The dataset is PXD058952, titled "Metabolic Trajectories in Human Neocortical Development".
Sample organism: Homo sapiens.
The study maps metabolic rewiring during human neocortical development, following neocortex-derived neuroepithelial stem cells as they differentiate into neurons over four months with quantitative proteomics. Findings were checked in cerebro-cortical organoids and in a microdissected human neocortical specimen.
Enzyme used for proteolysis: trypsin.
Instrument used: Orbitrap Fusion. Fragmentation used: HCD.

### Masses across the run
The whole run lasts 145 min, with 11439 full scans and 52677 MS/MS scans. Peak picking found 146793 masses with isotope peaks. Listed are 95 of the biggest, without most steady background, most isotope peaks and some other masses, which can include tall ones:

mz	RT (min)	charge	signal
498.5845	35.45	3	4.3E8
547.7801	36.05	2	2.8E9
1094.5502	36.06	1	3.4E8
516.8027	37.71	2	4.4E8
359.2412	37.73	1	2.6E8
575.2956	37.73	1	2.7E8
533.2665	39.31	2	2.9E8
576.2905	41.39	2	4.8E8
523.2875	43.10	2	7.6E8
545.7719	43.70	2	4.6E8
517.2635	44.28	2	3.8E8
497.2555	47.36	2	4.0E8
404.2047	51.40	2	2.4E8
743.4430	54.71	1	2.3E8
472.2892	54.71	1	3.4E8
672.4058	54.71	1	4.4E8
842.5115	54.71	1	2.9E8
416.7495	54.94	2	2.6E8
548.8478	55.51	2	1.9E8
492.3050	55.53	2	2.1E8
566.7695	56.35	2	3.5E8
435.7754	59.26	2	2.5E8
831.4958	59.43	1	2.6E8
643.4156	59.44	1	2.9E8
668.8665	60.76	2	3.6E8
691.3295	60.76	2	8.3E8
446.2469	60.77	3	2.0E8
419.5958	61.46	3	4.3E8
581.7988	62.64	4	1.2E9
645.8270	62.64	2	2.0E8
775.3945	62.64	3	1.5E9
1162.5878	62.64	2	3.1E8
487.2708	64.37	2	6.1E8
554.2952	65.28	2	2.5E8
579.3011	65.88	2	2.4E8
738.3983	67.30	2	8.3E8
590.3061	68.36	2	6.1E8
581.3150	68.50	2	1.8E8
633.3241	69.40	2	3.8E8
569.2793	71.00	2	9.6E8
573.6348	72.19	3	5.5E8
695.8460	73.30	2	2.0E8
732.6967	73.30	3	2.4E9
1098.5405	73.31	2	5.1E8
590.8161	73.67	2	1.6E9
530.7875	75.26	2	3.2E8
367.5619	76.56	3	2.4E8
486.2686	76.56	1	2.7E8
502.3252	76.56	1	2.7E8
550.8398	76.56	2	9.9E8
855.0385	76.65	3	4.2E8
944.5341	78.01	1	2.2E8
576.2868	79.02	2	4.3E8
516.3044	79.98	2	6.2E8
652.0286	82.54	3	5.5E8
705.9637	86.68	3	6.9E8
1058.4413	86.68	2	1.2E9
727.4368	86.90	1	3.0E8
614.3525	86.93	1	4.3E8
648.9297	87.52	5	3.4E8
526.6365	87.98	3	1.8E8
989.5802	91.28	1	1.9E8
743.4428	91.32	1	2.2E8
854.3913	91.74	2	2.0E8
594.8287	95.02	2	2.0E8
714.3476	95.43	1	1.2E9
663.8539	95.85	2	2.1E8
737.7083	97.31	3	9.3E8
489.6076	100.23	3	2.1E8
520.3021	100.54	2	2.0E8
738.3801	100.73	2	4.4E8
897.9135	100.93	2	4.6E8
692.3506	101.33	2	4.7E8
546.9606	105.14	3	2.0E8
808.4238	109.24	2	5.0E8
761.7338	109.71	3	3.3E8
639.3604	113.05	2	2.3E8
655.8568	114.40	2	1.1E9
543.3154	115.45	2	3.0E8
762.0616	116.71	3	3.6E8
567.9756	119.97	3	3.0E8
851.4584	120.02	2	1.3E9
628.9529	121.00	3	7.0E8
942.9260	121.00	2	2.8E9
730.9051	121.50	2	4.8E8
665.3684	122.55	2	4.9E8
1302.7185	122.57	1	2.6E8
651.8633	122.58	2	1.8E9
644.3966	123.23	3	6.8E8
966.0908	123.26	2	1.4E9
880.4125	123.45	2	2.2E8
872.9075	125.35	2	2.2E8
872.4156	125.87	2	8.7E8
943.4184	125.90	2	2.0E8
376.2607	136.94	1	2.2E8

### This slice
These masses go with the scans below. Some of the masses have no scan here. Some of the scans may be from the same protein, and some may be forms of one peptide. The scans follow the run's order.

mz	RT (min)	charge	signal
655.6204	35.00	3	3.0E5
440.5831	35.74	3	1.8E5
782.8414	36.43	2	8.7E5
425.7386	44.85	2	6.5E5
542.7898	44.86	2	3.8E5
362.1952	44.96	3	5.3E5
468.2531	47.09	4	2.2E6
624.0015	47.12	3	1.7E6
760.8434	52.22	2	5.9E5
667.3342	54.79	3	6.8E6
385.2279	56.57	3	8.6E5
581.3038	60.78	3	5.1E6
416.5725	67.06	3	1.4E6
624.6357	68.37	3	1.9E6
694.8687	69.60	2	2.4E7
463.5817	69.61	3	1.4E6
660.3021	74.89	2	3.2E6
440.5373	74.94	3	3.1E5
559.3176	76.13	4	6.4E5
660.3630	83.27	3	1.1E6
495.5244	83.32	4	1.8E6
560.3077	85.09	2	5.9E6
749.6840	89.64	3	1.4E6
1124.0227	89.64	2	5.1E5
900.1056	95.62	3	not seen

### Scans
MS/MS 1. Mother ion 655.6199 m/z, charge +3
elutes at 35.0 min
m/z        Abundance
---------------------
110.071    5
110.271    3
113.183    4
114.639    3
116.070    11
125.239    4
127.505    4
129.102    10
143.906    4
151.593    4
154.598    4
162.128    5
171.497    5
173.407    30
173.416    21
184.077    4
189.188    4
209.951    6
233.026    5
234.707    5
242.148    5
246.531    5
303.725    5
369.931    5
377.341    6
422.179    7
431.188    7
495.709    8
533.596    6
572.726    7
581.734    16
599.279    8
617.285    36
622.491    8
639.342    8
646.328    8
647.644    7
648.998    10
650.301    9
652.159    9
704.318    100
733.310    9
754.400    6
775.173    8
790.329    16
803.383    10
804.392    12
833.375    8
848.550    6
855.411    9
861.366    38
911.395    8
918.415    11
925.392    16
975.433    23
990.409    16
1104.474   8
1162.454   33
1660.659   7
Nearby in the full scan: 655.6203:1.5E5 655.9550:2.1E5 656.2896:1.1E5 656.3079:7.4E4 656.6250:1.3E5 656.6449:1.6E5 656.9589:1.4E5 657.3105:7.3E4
Leading candidate: EDRSASSGAEGDVSSEREP - 99%
From: D-aminoacyl-tRNA deacylase 1 (DTD1, Q8TEA8)
Fragment ions:
  116.070 y(1)
  422.179 b(9)-H2O 2+
  431.188 b(9) 2+
  495.709 b(10) 2+
  572.726 b(12)-H2O 2+
  581.734 b(12) 2+
  599.279 y(5)-H2O
  617.285 y(5)
  704.318 y(6)
  733.310 b(7)
  790.329 b(8)
  803.383 y(7)
  833.375 a(9)
  861.366 b(9)
  918.415 y(8)
  925.392 b(18) 2+
  975.433 y(9)
  990.409 b(10)
  1104.474 y(10)
  1162.454 b(12)

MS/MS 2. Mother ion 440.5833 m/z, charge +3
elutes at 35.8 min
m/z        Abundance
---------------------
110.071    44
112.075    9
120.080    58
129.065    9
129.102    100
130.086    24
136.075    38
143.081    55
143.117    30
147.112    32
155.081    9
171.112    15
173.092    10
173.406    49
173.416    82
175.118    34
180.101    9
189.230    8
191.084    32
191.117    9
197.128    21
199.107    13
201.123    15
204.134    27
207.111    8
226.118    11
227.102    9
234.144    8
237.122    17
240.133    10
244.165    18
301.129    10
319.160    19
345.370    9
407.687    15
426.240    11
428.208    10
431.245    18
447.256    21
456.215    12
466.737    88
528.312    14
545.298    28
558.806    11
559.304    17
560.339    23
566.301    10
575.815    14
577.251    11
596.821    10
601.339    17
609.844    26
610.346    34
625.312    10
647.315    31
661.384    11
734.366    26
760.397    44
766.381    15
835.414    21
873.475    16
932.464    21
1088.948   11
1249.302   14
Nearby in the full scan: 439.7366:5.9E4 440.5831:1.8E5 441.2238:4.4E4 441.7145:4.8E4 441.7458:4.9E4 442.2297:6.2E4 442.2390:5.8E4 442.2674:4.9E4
Leading candidate: TYRPELIKDGK - 99%
From: D-aminoacyl-tRNA deacylase 1 (DTD1, Q8TEA8)
Fragment ions:
  129.102 y(1)-H2O
  130.086 y(1)-NH3
  136.075 immonium Y
  147.112 y(1)
  204.134 y(2)
  237.122 a(2)
  319.160 y(3)
  447.256 y(4)
  528.312 y(9) 2+
  558.806 b(9) 2+
  560.339 y(5)
  609.844 y(10) 2+
  610.346 y(10) 2+ 13C
  647.315 b(5)
  760.397 b(6)
  873.475 b(7)

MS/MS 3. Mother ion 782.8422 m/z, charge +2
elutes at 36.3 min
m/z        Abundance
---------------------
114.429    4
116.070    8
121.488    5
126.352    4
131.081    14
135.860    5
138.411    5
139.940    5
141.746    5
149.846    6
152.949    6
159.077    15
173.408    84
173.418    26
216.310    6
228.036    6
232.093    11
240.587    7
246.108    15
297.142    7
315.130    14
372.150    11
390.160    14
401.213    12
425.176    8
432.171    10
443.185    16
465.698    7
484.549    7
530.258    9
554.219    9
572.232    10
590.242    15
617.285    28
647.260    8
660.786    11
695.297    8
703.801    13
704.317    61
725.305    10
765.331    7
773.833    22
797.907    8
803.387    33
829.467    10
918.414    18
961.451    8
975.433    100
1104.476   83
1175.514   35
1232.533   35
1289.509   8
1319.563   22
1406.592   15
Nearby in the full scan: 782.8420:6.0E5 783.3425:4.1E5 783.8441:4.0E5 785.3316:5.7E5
Against scan 1, this peptide measures about 400.17 Da lighter. The peaks in common include that scan's y(1), y(5), y(6), y(7), y(8), y(9) and y(10). Shifted by that mass, divided by the ion's charge: that scan's b(8) to 390.160 (b(5) here), b(10) to 590.242 (b(7) here), b(18) 2+ to 725.305 (b(15) 2+ here).
Leading candidate: SASSGAEGDVSSEREP - 99%
From: D-aminoacyl-tRNA deacylase 1 (DTD1, Q8TEA8)
Fragment ions:
  116.070 y(1)
  131.081 a(2)
  159.077 b(2)
  232.093 internal SSG
  246.108 b(3)
  315.130 b(4)-H2O
  372.150 b(5)-H2O
  390.160 b(5)
  401.213 y(3)
  443.185 b(6)-H2O
  530.258 y(4)
  572.232 b(7)-H2O
  590.242 b(7)
  617.285 y(5)
  647.260 b(8)
  660.786 b(14) 2+
  703.801 y(14) 2+
  704.317 y(6)
  725.305 b(15) 2+
  773.833 prec-H2O 2+
  803.387 y(7)
  918.414 y(8)
  975.433 y(9)
  1104.476 y(10)
  1175.514 y(11)
  1232.533 y(12)
  1319.563 y(13)
  1406.592 y(14)

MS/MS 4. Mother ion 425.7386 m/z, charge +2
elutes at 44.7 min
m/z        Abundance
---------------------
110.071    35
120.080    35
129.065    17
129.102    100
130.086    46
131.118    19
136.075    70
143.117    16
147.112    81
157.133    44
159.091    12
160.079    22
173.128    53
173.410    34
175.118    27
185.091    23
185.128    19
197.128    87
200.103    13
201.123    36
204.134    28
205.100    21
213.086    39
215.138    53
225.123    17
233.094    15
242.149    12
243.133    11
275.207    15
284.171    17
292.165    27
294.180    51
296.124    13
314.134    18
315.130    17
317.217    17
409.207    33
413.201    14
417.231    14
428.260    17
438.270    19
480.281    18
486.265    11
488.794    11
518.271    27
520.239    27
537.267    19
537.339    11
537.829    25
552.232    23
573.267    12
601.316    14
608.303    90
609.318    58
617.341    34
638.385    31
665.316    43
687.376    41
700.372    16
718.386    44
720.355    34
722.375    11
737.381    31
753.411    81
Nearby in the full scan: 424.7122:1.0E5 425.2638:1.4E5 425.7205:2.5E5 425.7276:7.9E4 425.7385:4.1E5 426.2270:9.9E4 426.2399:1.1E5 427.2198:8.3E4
Leading candidate: PDTVYKK - 99%
From: Dihydropyrimidinase-related protein 5 (DPYSL5, Q9BPU6)
Fragment ions:
  129.102 y(1)-H2O
  130.086 y(1)-NH3
  136.075 immonium Y
  147.112 y(1)
  185.091 a(2)
  213.086 b(2)
  275.207 y(2)
  296.124 b(3)-H2O
  314.134 b(3)
  413.201 b(4)
  438.270 y(3)
  537.339 y(4)
  638.385 y(5)
  753.411 y(6)

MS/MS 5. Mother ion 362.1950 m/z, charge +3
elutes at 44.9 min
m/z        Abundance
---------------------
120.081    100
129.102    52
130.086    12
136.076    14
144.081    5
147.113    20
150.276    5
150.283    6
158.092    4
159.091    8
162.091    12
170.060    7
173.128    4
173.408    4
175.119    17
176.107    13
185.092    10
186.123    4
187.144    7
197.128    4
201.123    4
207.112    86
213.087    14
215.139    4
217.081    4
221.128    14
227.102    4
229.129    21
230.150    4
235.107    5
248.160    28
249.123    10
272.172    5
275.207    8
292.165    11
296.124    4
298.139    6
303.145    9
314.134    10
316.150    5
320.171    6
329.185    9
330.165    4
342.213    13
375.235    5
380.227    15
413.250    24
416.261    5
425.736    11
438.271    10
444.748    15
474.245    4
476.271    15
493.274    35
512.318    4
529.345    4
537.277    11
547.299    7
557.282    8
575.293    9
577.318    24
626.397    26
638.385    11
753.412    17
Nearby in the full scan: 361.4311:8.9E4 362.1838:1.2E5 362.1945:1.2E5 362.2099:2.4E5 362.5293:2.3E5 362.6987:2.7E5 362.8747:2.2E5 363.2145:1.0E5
Relative to scan 4, the neutral mass is about 234.10 Da heavier. The peaks in common include that scan's y(1), y(2), y(3), y(5) and y(6).
Leading candidate: SFPDTVYKK - 99%
From: Dihydropyrimidinase-related protein 5 (DPYSL5, Q9BPU6)
Fragment ions:
  120.081 immonium F
  129.102 y(1)-H2O
  130.086 y(1)-NH3
  136.076 immonium Y
  147.113 y(1)
  207.112 a(2)
  235.107 b(2)
  275.207 y(2)
  296.124 internal PDT-H2O
  298.139 internal DTV-H2O
  314.134 internal PDT
  316.150 internal DTV
  425.736 y(7) 2+
  438.271 y(3)
  638.385 y(5)
  753.412 y(6)

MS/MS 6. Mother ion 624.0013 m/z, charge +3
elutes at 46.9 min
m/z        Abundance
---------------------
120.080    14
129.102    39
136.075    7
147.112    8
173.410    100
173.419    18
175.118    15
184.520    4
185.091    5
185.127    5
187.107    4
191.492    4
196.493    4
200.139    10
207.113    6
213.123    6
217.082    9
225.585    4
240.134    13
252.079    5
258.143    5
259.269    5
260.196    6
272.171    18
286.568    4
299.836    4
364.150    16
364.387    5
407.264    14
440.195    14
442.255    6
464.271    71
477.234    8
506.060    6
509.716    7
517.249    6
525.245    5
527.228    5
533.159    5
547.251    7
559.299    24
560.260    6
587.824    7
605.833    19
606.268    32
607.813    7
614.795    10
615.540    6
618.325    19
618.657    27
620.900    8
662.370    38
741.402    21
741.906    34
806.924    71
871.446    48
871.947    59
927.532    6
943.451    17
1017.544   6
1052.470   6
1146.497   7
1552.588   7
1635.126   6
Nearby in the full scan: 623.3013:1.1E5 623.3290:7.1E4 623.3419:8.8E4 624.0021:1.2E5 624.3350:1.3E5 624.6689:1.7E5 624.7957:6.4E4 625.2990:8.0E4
Leading candidate: KEMGTPLADTPTRPVTR - 90%
From: Dihydropyrimidinase-related protein 5 (DPYSL5, Q9BPU6)
Fragment ions:
  175.118 y(1)
  240.134 b(2)-H2O
  258.143 b(2)
  464.271 y(8) 2+
  547.251 b(5)
  618.325 prec-NH3 3+
  618.657 prec-NH3 3+ 13C
  662.370 y(12) 2+
  741.402 y(14) 2+
  741.906 y(14) 2+ 13C
  806.924 y(15) 2+
  871.446 y(16) 2+
  871.947 y(16) 2+ 13C
  927.532 y(8)
  943.451 b(9)

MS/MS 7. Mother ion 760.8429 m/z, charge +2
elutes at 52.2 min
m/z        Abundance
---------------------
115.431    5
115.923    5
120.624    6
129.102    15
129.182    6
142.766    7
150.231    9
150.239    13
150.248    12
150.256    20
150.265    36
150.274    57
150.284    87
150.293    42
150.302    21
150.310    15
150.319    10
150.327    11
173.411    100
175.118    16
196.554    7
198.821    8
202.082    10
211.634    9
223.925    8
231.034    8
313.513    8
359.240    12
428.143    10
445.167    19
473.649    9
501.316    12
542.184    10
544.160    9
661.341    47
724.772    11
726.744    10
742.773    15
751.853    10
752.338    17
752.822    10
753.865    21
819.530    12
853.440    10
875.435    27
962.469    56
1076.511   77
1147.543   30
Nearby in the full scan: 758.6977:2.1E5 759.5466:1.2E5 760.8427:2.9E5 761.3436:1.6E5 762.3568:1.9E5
Leading candidate: GDSNANSDVC[Carbamidomethyl]AAALR - 99%
From: Proline-, glutamic acid- and leucine-rich protein 1 (PELP1, Q8IZL8)
Fragment ions:
  175.118 y(1)
  359.240 y(3)
  428.143 b(5)-NH3
  445.167 b(5)
  501.316 y(5)
  542.184 b(6)-NH3
  661.341 y(6)
  875.435 y(8)
  962.469 y(9)
  1076.511 y(10)
  1147.543 y(11)

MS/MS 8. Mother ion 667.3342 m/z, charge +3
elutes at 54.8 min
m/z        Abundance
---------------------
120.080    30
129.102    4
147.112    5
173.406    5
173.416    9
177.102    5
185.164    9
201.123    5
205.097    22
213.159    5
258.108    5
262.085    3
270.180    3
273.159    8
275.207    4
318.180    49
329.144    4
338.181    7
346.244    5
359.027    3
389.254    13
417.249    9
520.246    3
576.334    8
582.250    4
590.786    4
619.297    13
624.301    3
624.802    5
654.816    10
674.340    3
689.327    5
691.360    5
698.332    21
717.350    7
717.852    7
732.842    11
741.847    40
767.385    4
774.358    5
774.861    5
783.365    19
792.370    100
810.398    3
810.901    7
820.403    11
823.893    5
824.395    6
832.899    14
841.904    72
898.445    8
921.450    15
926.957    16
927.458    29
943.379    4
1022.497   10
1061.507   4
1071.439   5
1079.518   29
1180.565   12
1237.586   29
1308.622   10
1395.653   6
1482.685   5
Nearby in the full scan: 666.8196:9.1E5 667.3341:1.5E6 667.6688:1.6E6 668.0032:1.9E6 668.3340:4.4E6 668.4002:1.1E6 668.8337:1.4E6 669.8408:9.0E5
Leading candidate: FGIVTSSAGTGTTEDTEAKK - 99%
From: SAP domain-containing ribonucleoprotein (SARNP, P82979)
Fragment ions:
  120.080 immonium F
  129.102 y(1)-H2O
  147.112 y(1)
  177.102 a(2)
  185.164 internal IV-CO
  201.123 internal VT
  205.097 b(2)
  213.159 internal IV
  270.180 internal GIV
  275.207 y(2)
  318.180 b(3)
  346.244 y(3)
  389.254 a(4)
  417.249 b(4)
  576.334 y(5)
  590.786 y(11) 2+
  619.297 y(12) 2+
  654.816 y(13) 2+
  689.327 y(14)-H2O 2+
  691.360 y(6)
  698.332 y(14) 2+
  732.842 y(15)-H2O 2+
  741.847 y(15) 2+
  783.365 y(16)-H2O 2+
  792.370 y(16) 2+
  820.403 y(7)
  832.899 y(17)-H2O 2+
  841.904 y(17) 2+
  898.445 y(18) 2+
  926.957 y(19) 2+
  927.458 y(19) 2+ 13C
  1022.497 y(9)
  1237.586 y(12)
  1308.622 y(13)
  1395.653 y(14)
  1482.685 y(15)

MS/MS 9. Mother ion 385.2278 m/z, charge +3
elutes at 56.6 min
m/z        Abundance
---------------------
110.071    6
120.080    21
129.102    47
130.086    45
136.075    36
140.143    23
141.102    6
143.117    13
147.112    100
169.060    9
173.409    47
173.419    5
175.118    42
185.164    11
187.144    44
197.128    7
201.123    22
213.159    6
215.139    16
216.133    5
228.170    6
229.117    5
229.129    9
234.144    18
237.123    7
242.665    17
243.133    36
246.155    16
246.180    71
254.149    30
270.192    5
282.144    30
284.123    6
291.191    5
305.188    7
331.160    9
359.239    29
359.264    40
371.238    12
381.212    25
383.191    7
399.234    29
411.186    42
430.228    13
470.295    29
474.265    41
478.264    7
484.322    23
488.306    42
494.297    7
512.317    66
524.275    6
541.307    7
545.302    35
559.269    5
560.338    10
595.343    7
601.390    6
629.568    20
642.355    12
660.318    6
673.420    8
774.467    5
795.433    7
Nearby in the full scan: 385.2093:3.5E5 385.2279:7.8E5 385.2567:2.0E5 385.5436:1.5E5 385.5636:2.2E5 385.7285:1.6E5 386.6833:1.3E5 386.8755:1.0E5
Leading candidate: LRELPADLAR - 99%
From: Leucine-rich repeat-containing protein 47 (LRRC47, Q8N1G4)
Fragment ions:
  175.118 y(1)
  229.129 y(2)-NH3
  246.155 y(2)
  270.192 b(2)
  284.123 internal PAD
  305.188 b(5) 2+
  359.239 y(3)
  371.238 a(3)
  399.234 b(3)
  474.265 y(4)
  484.322 a(4)
  512.317 b(4)
  545.302 y(5)
  642.355 y(6)
  795.433 b(7)

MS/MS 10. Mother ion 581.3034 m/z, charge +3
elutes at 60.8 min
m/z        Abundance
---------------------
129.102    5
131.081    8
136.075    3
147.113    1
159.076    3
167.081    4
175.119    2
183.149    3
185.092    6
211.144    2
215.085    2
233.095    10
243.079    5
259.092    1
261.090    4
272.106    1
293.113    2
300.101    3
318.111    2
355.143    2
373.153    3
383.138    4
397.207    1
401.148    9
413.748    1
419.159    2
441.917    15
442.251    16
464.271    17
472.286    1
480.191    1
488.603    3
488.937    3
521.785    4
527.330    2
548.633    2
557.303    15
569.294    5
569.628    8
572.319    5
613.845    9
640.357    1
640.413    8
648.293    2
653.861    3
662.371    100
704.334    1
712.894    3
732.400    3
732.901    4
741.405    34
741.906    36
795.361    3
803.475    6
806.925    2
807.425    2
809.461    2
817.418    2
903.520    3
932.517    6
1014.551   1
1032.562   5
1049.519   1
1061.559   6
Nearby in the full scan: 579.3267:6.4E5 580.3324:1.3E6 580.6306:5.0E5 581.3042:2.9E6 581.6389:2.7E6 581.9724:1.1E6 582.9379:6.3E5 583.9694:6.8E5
Compared with scan 6, this peptide measures about 128.09 Da lighter. Shared peaks include that scan's y(1), y(8) 2+, y(12) 2+, y(14) 2+ and y(15) 2+. Shifted by that mass: that scan's b(5) to 419.159 (b(4) here).
Leading candidate: EMGTPLADTPTRPVTR - 99%
From: Dihydropyrimidinase-related protein 5 (DPYSL5, Q9BPU6)
Fragment ions:
  131.081 internal GT-CO
  159.076 internal GT
  175.119 y(1)
  183.149 internal PL-CO
  211.144 internal PL
  233.095 a(2)
  243.079 b(2)-H2O
  261.090 b(2)
  300.101 b(3)-H2O
  318.111 b(3)
  397.207 internal PLAD
  401.148 b(4)-H2O
  413.748 y(7) 2+
  419.159 b(4)
  464.271 y(8) 2+
  472.286 y(4)
  521.785 y(9) 2+
  557.303 y(10) 2+
  613.845 y(11) 2+
  653.861 y(12)-NH3 2+
  662.371 y(12) 2+
  712.894 y(13) 2+
  732.400 y(14)-H2O 2+
  732.901 y(14)-H2O 2+ 13C
  741.405 y(14) 2+
  741.906 y(14) 2+ 13C
  806.925 y(15) 2+
  807.425 y(15) 2+ 13C
  809.461 y(7)-NH3

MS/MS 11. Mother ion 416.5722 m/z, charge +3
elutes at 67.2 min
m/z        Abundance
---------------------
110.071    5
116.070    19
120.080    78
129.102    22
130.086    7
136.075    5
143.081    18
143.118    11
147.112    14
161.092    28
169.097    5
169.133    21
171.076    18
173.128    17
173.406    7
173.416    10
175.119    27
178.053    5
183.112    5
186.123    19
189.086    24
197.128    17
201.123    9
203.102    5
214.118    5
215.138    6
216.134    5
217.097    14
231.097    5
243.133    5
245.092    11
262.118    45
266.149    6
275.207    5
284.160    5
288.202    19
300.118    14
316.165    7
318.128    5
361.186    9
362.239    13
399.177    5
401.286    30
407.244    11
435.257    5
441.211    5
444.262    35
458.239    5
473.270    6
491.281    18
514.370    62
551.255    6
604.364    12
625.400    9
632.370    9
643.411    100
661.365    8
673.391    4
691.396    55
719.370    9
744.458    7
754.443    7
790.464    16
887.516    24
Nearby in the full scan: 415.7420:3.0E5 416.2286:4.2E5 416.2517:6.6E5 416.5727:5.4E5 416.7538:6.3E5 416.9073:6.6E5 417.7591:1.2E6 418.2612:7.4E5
Leading candidate: FNVPVSLESKK - 99%
From: SAP domain-containing ribonucleoprotein (SARNP, P82979)
Fragment ions:
  120.080 immonium F
  129.102 y(1)-H2O
  130.086 y(1)-NH3
  147.112 y(1)
  245.092 b(2)-NH3
  262.118 b(2)
  266.149 internal PVS-H2O
  275.207 y(2)
  284.160 internal PVS
  361.186 b(3)
  362.239 y(3)
  435.257 y(8)-H2O 2+
  441.211 b(4)-NH3
  444.262 y(8) 2+
  458.239 b(4)
  473.270 y(4)-H2O
  491.281 y(4)
  604.364 y(5)
  673.391 y(6)-H2O
  691.396 y(6)
  790.464 y(7)
  887.516 y(8)

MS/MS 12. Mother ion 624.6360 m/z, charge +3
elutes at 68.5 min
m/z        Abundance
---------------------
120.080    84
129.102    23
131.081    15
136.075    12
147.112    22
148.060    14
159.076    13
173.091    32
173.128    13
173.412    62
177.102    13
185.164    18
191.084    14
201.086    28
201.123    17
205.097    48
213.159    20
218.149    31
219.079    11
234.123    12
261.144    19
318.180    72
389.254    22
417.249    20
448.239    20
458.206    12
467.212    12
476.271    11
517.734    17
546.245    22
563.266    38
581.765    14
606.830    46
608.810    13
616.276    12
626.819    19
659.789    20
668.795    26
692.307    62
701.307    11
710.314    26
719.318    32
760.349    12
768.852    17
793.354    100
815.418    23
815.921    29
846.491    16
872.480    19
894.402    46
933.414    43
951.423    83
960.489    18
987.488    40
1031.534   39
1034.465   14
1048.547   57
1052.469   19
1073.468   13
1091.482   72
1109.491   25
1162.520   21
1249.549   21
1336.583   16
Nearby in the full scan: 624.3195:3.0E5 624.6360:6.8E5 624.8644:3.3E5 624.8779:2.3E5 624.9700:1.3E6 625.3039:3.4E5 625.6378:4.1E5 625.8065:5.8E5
Compared with scan 8, this peptide measures about 128.09 Da lighter. The peaks in common include that scan's b(2), b(3), b(4) and y(1). Shifted by that mass: that scan's y(3) to 218.149 (y(2) here), y(5) to 448.239 (y(4) here), y(6) to 563.266 (y(5) here), y(7) to 692.307 (y(6) here), y(9) to 894.402 (y(8) here).
Leading candidate: FGIVTSSAGTGTTEDTEAK - 99%
From: SAP domain-containing ribonucleoprotein (SARNP, P82979)
Fragment ions:
  120.080 immonium F
  129.102 y(1)-H2O
  131.081 internal SA-CO
  147.112 y(1)
  159.076 internal SA
  173.091 internal EA-CO
  177.102 a(2)
  185.164 internal IV-CO
  201.086 internal EA
  201.123 y(2)-NH3
  205.097 b(2)
  213.159 internal IV
  218.149 y(2)
  318.180 b(3)
  389.254 a(4)
  417.249 b(4)
  448.239 y(4)
  467.212 y(9)-H2O 2+
  517.734 y(10)-H2O 2+
  563.266 y(5)
  581.765 y(12)-H2O 2+
  668.795 y(14)-H2O 2+
  692.307 y(6)
  719.318 y(15)-H2O 2+
  768.852 y(16)-H2O 2+
  793.354 y(7)
  894.402 y(8)
  933.414 y(9)-H2O
  951.423 y(9)
  1034.465 y(10)-H2O
  1052.469 y(10)
  1091.482 y(11)-H2O
  1109.491 y(11)
  1162.520 y(12)-H2O
  1249.549 y(13)-H2O
  1336.583 y(14)-H2O

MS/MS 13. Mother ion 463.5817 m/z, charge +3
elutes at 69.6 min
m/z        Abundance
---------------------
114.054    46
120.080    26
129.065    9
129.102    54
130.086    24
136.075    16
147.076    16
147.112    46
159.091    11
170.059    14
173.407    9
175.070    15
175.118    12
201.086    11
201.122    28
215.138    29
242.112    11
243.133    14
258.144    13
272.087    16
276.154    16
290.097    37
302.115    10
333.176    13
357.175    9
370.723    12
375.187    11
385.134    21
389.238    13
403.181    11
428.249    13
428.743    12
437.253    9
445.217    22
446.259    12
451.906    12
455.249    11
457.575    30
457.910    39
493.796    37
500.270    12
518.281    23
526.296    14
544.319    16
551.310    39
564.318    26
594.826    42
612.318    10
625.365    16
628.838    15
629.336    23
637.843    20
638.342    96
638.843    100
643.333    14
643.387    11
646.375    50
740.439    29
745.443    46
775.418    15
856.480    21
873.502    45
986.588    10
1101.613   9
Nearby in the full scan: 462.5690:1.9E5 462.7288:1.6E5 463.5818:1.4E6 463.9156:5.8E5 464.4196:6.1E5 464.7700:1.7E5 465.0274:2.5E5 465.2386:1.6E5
Leading candidate: [Acetyl]-ASSDIQVKELEK - 99%
From: Stathmin (STMN1, P16949)
Fragment ions:
  114.054 b(1)
  129.102 y(1)-H2O
  130.086 y(1)-NH3
  147.076 internal SS-CO
  147.112 y(1)
  175.070 internal SS
  201.086 b(2)
  215.138 internal EL-CO
  243.133 internal EL
  258.144 y(2)-H2O
  272.087 internal SSD-H2O
  276.154 y(2)
  290.097 internal SSD
  357.175 internal DIQ
  385.134 b(4)-H2O
  389.238 y(3)
  403.181 internal SSDI
  428.249 y(7)-H2O 2+
  428.743 y(7)-NH3 2+
  437.253 y(7) 2+
  457.575 prec-H2O 3+
  457.910 prec-H2O 3+ 13C
  493.796 y(8) 2+
  500.270 y(4)-H2O
  518.281 y(4)
  551.310 y(9) 2+
  594.826 y(10) 2+
  629.336 y(11)-H2O 2+
  638.342 y(11) 2+
  638.843 y(11) 2+ 13C
  646.375 y(5)
  745.443 y(6)
  856.480 y(7)-NH3
  873.502 y(7)
  986.588 y(8)
  1101.613 y(9)

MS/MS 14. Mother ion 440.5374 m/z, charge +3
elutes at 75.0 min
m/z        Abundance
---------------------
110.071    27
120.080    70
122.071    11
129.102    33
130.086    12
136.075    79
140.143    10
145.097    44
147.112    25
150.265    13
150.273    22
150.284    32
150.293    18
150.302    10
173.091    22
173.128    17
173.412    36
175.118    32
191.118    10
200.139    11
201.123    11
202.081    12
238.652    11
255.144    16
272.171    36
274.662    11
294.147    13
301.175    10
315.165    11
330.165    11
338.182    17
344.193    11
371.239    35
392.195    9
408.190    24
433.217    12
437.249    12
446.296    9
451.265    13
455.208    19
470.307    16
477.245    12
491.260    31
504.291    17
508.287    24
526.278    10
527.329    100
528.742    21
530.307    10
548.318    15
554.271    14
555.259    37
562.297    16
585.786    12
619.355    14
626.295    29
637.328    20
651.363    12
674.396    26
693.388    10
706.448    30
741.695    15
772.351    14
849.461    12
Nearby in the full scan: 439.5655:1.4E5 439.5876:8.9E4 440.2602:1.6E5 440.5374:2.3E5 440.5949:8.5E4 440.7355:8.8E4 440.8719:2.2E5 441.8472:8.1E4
Leading candidate: NSLESYAFNM[Oxidation]K - 99%
From: Heat shock cognate 71 kDa protein (HSPA8, P11142)
Fragment ions:
  120.080 immonium F
  129.102 y(1)-H2O
  130.086 y(1)-NH3
  136.075 immonium Y
  147.112 y(1)
  202.081 b(2)
  294.147 y(2)
  315.165 b(3)
  330.165 internal SLE
  344.193 y(3)-CH4SO
  408.190 y(3)
  491.260 y(4)-CH4SO
  555.259 y(4)
  562.297 y(5)-CH4SO
  626.295 y(5)
Another precursor seems to contribute: VLHTPPFGVVPR (3+, m/z 440.26): y(1) 175.118, y(2) 272.171, y(3) 371.239, b(4) 451.265, y(4) 470.307, y(5) 527.329, b(5) 548.318, y(6) 674.396, b(8) 849.461

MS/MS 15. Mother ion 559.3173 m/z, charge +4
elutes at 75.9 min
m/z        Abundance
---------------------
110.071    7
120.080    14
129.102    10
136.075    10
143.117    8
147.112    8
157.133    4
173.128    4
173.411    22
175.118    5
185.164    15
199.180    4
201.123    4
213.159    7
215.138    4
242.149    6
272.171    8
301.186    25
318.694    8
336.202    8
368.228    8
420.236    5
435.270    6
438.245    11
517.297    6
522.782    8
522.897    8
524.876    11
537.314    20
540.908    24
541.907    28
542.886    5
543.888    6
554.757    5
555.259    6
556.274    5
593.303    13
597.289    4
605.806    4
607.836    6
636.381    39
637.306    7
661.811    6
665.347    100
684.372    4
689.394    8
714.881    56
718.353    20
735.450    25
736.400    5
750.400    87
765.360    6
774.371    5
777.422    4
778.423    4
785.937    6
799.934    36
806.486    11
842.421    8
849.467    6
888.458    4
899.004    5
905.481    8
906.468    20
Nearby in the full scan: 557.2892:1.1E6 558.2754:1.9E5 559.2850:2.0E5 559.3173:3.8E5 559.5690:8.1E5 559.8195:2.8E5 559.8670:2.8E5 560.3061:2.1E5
Leading candidate: VRGVDRTPYLGDVAVVVHPGK - 99%
From: Dihydropyrimidinase-related protein 5 (DPYSL5, Q9BPU6)
Fragment ions:
  110.071 immonium H
  120.080 b(2)-NH3 2+
  129.102 y(1)-H2O
  136.075 immonium Y
  147.112 y(1)
  301.186 y(3)
  318.694 y(6) 2+
  336.202 internal VVH
  368.228 y(7) 2+
  420.236 y(4)-H2O
  435.270 internal VVVH
  438.245 y(4)
  522.782 b(9) 2+
  537.314 y(5)
  607.836 b(11) 2+
  636.381 y(6)
  665.347 b(12) 2+
  714.881 b(13) 2+
  735.450 y(7)
  750.400 b(14) 2+
  799.934 b(15) 2+
  806.486 y(8)
  849.467 b(16) 2+
  899.004 b(17) 2+

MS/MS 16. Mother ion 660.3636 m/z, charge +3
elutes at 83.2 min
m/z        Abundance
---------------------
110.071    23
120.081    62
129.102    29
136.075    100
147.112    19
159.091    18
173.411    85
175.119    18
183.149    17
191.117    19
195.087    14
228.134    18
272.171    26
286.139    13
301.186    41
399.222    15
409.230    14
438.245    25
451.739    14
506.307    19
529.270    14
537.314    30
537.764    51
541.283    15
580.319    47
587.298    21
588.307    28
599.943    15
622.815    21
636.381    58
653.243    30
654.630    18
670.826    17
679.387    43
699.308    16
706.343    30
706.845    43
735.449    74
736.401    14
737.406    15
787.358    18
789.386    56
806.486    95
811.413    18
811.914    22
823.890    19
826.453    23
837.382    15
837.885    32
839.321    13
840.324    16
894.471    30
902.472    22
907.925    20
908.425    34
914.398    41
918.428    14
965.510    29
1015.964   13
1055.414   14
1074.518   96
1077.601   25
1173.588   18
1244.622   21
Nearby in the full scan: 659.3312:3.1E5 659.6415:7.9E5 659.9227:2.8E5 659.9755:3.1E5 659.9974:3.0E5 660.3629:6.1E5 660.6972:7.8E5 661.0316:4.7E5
Relative to scan 15, the neutral mass is about 255.17 Da lighter. Recurring here: that scan's y(1), y(3), y(4), y(5), y(6), y(7) and y(8). Shifted by that mass, divided by the ion's charge: that scan's b(12) 2+ to 537.764 (b(10) 2+ here), b(13) 2+ to 587.298 (b(11) 2+ here), b(14) 2+ to 622.815 (b(12) 2+ here).
Leading candidate: GVDRTPYLGDVAVVVHPGK - 99%
From: Dihydropyrimidinase-related protein 5 (DPYSL5, Q9BPU6)
Fragment ions:
  110.071 immonium H
  129.102 a(2)
  136.075 immonium Y
  147.112 y(1)
  286.139 internal LGD
  301.186 y(3)
  438.245 y(4)
  451.739 b(8) 2+
  529.270 b(5)
  537.314 y(5)
  537.764 b(10) 2+
  587.298 b(11) 2+
  622.815 b(12) 2+
  636.381 y(6)
  735.449 y(7)
  789.386 b(7)
  806.486 y(8)
  902.472 b(8)
  1074.518 b(10)
  1077.601 y(11)
  1173.588 b(11)
  1244.622 b(12)

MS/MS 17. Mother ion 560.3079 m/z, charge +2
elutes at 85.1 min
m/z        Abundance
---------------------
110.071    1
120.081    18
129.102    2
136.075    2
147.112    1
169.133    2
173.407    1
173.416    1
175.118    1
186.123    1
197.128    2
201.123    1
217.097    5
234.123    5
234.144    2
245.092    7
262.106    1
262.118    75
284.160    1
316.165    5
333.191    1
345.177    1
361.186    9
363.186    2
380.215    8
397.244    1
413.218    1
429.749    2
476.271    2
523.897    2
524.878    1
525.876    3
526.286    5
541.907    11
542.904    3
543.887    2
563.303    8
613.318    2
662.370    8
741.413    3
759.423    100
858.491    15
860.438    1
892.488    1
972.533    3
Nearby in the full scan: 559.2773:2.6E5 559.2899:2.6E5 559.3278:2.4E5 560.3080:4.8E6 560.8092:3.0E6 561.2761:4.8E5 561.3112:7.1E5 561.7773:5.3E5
Relative to scan 11, the neutral mass is about 128.09 Da lighter. The peaks in common include that scan's b(2), b(3) and y(1). Moved by the same mass: that scan's y(3) to 234.144 (y(2) here), y(4) to 363.186 (y(3) here), y(5) to 476.271 (y(4) here), y(6) to 563.303 (y(5) here), y(7) to 662.370 (y(6) here).
Leading candidate: FNVPVSLESK - 99%
From: SAP domain-containing ribonucleoprotein (SARNP, P82979)
Fragment ions:
  120.081 immonium F
  129.102 y(1)-H2O
  147.112 y(1)
  169.133 internal VP-CO
  197.128 internal VP
  201.123 internal SL
  234.123 a(2)
  234.144 y(2)
  245.092 b(2)-NH3
  262.118 b(2)
  284.160 internal PVS
  333.191 a(3)
  345.177 y(3)-H2O
  361.186 b(3)
  363.186 y(3)
  380.215 y(7) 2+
  397.244 internal PVSL
  429.749 y(8) 2+
  476.271 y(4)
  526.286 internal PVSLE
  563.303 y(5)
  613.318 internal PVSLES
  662.370 y(6)
  741.413 y(7)-H2O
  759.423 y(7)
  858.491 y(8)
  972.533 y(9)

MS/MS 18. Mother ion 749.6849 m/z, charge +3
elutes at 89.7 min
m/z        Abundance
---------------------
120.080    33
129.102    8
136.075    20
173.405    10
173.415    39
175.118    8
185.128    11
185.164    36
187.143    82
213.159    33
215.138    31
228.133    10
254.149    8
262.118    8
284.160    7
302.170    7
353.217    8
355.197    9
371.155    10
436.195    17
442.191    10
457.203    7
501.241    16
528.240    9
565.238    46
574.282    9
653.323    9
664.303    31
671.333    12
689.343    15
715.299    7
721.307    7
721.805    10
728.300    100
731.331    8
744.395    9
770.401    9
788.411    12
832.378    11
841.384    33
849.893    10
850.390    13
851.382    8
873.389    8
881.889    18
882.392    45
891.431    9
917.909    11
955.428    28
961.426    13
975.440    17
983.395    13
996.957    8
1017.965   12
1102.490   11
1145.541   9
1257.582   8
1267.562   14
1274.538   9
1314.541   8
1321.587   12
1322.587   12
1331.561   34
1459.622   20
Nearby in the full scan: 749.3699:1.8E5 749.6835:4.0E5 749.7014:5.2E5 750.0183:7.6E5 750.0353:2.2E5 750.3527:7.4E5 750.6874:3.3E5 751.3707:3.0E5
Leading candidate: TISASTQVQGGDFNLYENM[Oxidation]R - 99%
From: Dihydropyrimidinase-related protein 5 (DPYSL5, Q9BPU6)
Fragment ions:
  120.080 immonium F
  136.075 immonium Y
  175.118 y(1)
  187.143 a(2)
  215.138 b(2)
  228.133 internal QV
  262.118 internal FN
  284.160 b(3)-H2O
  302.170 b(3)
  355.197 b(4)-H2O
  436.195 y(3)
  501.241 y(4)-CH4SO
  565.238 y(4)
  664.303 y(5)-CH4SO
  671.333 b(7)-H2O
  689.343 b(7)
  721.307 y(12)-H2O 2+
  721.805 y(12)-NH3 2+
  728.300 y(5)
  770.401 b(8)-H2O
  788.411 b(8)
  841.384 y(6)
  891.431 y(7)-CH4SO
  955.428 y(7)
  1102.490 y(8)
  1145.541 b(12)
  1267.562 y(11)-CH4SO
  1274.538 y(10)
  1314.541 y(11)-NH3
  1331.561 y(11)
  1459.622 y(12)

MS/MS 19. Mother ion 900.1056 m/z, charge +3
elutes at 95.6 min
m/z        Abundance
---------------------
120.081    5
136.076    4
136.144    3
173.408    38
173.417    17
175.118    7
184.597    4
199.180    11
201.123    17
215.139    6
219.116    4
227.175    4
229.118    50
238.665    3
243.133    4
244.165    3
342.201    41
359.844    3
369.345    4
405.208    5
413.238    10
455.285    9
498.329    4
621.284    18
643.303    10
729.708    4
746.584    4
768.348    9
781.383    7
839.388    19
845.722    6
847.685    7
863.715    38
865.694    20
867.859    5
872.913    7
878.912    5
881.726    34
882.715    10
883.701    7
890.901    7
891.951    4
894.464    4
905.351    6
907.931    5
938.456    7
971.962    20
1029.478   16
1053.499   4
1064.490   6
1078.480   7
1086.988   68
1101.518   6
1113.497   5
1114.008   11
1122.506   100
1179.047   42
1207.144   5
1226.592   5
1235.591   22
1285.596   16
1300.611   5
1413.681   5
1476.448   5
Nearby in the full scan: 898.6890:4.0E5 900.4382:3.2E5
Leading candidate: VEIIAN[Deamidated]DQGNRTTPSYVAFTDTER - 75% or VEILAN[Deamidated]DQGNRTTPSYVAFTDTER - 25%
The I/L forms fit the peaks equally well.
From: Heat shock cognate 71 kDa protein (HSPA8, P11142) (or a close relative)
Fragment ions (best match):
  120.081 immonium F
  136.076 immonium Y
  175.118 y(1)
  199.180 internal II-CO
  201.123 a(2)
  215.139 internal EI-CO
  227.175 internal II
  229.118 b(2)
  243.133 internal EI
  342.201 b(3)
  405.208 y(3)
  413.238 internal IIAN[Deamidated]
  455.285 b(4)
  621.284 y(5)
  643.303 y(11) 2+
  768.348 y(6)
  839.388 y(7)
  907.931 y(16) 2+
  938.456 y(8)
  971.962 y(17) 2+
  1029.478 y(18) 2+
  1078.480 y(19)-NH3 2+
  1086.988 y(19) 2+
  1101.518 y(9)
  1113.497 y(20)-H2O 2+
  1114.008 y(20)-H2O 2+ 13C
  1122.506 y(20) 2+
  1179.047 y(21) 2+
  1226.592 y(22)-H2O 2+
  1235.591 y(22) 2+
  1285.596 y(11)
  1413.681 b(13)

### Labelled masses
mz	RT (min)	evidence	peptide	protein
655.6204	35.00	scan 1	EDRSASSGAEGDVSSEREP	DTD1
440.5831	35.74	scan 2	TYRPELIKDGK	DTD1
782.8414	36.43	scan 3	SASSGAEGDVSSEREP	DTD1
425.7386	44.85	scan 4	PDTVYKK	DPYSL5
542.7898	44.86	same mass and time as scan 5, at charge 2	SFPDTVYKK	DPYSL5
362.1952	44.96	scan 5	SFPDTVYKK	DPYSL5
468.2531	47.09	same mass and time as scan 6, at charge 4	KEMGTPLADTPTRPVTR	DPYSL5
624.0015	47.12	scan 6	KEMGTPLADTPTRPVTR	DPYSL5
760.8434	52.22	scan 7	GDSNANSDVC[Carbamidomethyl]AAALR	PELP1
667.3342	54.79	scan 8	FGIVTSSAGTGTTEDTEAKK	SARNP
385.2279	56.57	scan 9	LRELPADLAR	LRRC47
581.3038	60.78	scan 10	EMGTPLADTPTRPVTR	DPYSL5
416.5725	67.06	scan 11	FNVPVSLESKK	SARNP
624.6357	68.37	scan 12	FGIVTSSAGTGTTEDTEAK	SARNP
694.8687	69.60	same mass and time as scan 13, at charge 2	[Acetyl]-ASSDIQVKELEK	STMN1
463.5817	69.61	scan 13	[Acetyl]-ASSDIQVKELEK	STMN1
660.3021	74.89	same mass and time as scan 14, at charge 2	NSLESYAFNM[Oxidation]K	HSPA8
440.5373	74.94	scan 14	NSLESYAFNM[Oxidation]K	HSPA8
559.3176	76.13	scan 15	VRGVDRTPYLGDVAVVVHPGK	DPYSL5
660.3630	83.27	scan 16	GVDRTPYLGDVAVVVHPGK	DPYSL5
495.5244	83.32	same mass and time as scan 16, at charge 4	GVDRTPYLGDVAVVVHPGK	DPYSL5
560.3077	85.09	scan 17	FNVPVSLESK	SARNP
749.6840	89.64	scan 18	TISASTQVQGGDFNLYENM[Oxidation]R	DPYSL5
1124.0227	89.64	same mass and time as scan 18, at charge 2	TISASTQVQGGDFNLYENM[Oxidation]R	DPYSL5
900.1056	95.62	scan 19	VEIIAN[Deamidated]DQGNRTTPSYVAFTDTER (I or L uncertain)	HSPA8 (or a close relative)

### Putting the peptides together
- Scans 1, 2 and 3: 3 peptides of D-aminoacyl-tRNA deacylase 1 (DTD1, Q8TEA8). These scans cover residues 116-126 and 191-209 of its 209 residues.
- Scans 4, 5, 6, 10, 15, 16 and 18: 7 peptides of Dihydropyrimidinase-related protein 5 (DPYSL5, Q9BPU6). These scans cover residues 412-431, 466-474 and 484-521 of its 564 residues.
- Scans 8, 11, 12 and 17: 4 peptides of SAP domain-containing ribonucleoprotein (SARNP, P82979). These scans cover residues 110-120 and 181-200 of its 210 residues.
- Scans 14 and 19: 2 peptides of Heat shock cognate 71 kDa protein (HSPA8, P11142). These scans cover residues 26-49 and 540-550 of its 646 residues. 1 of the peptides could also come from a close relative.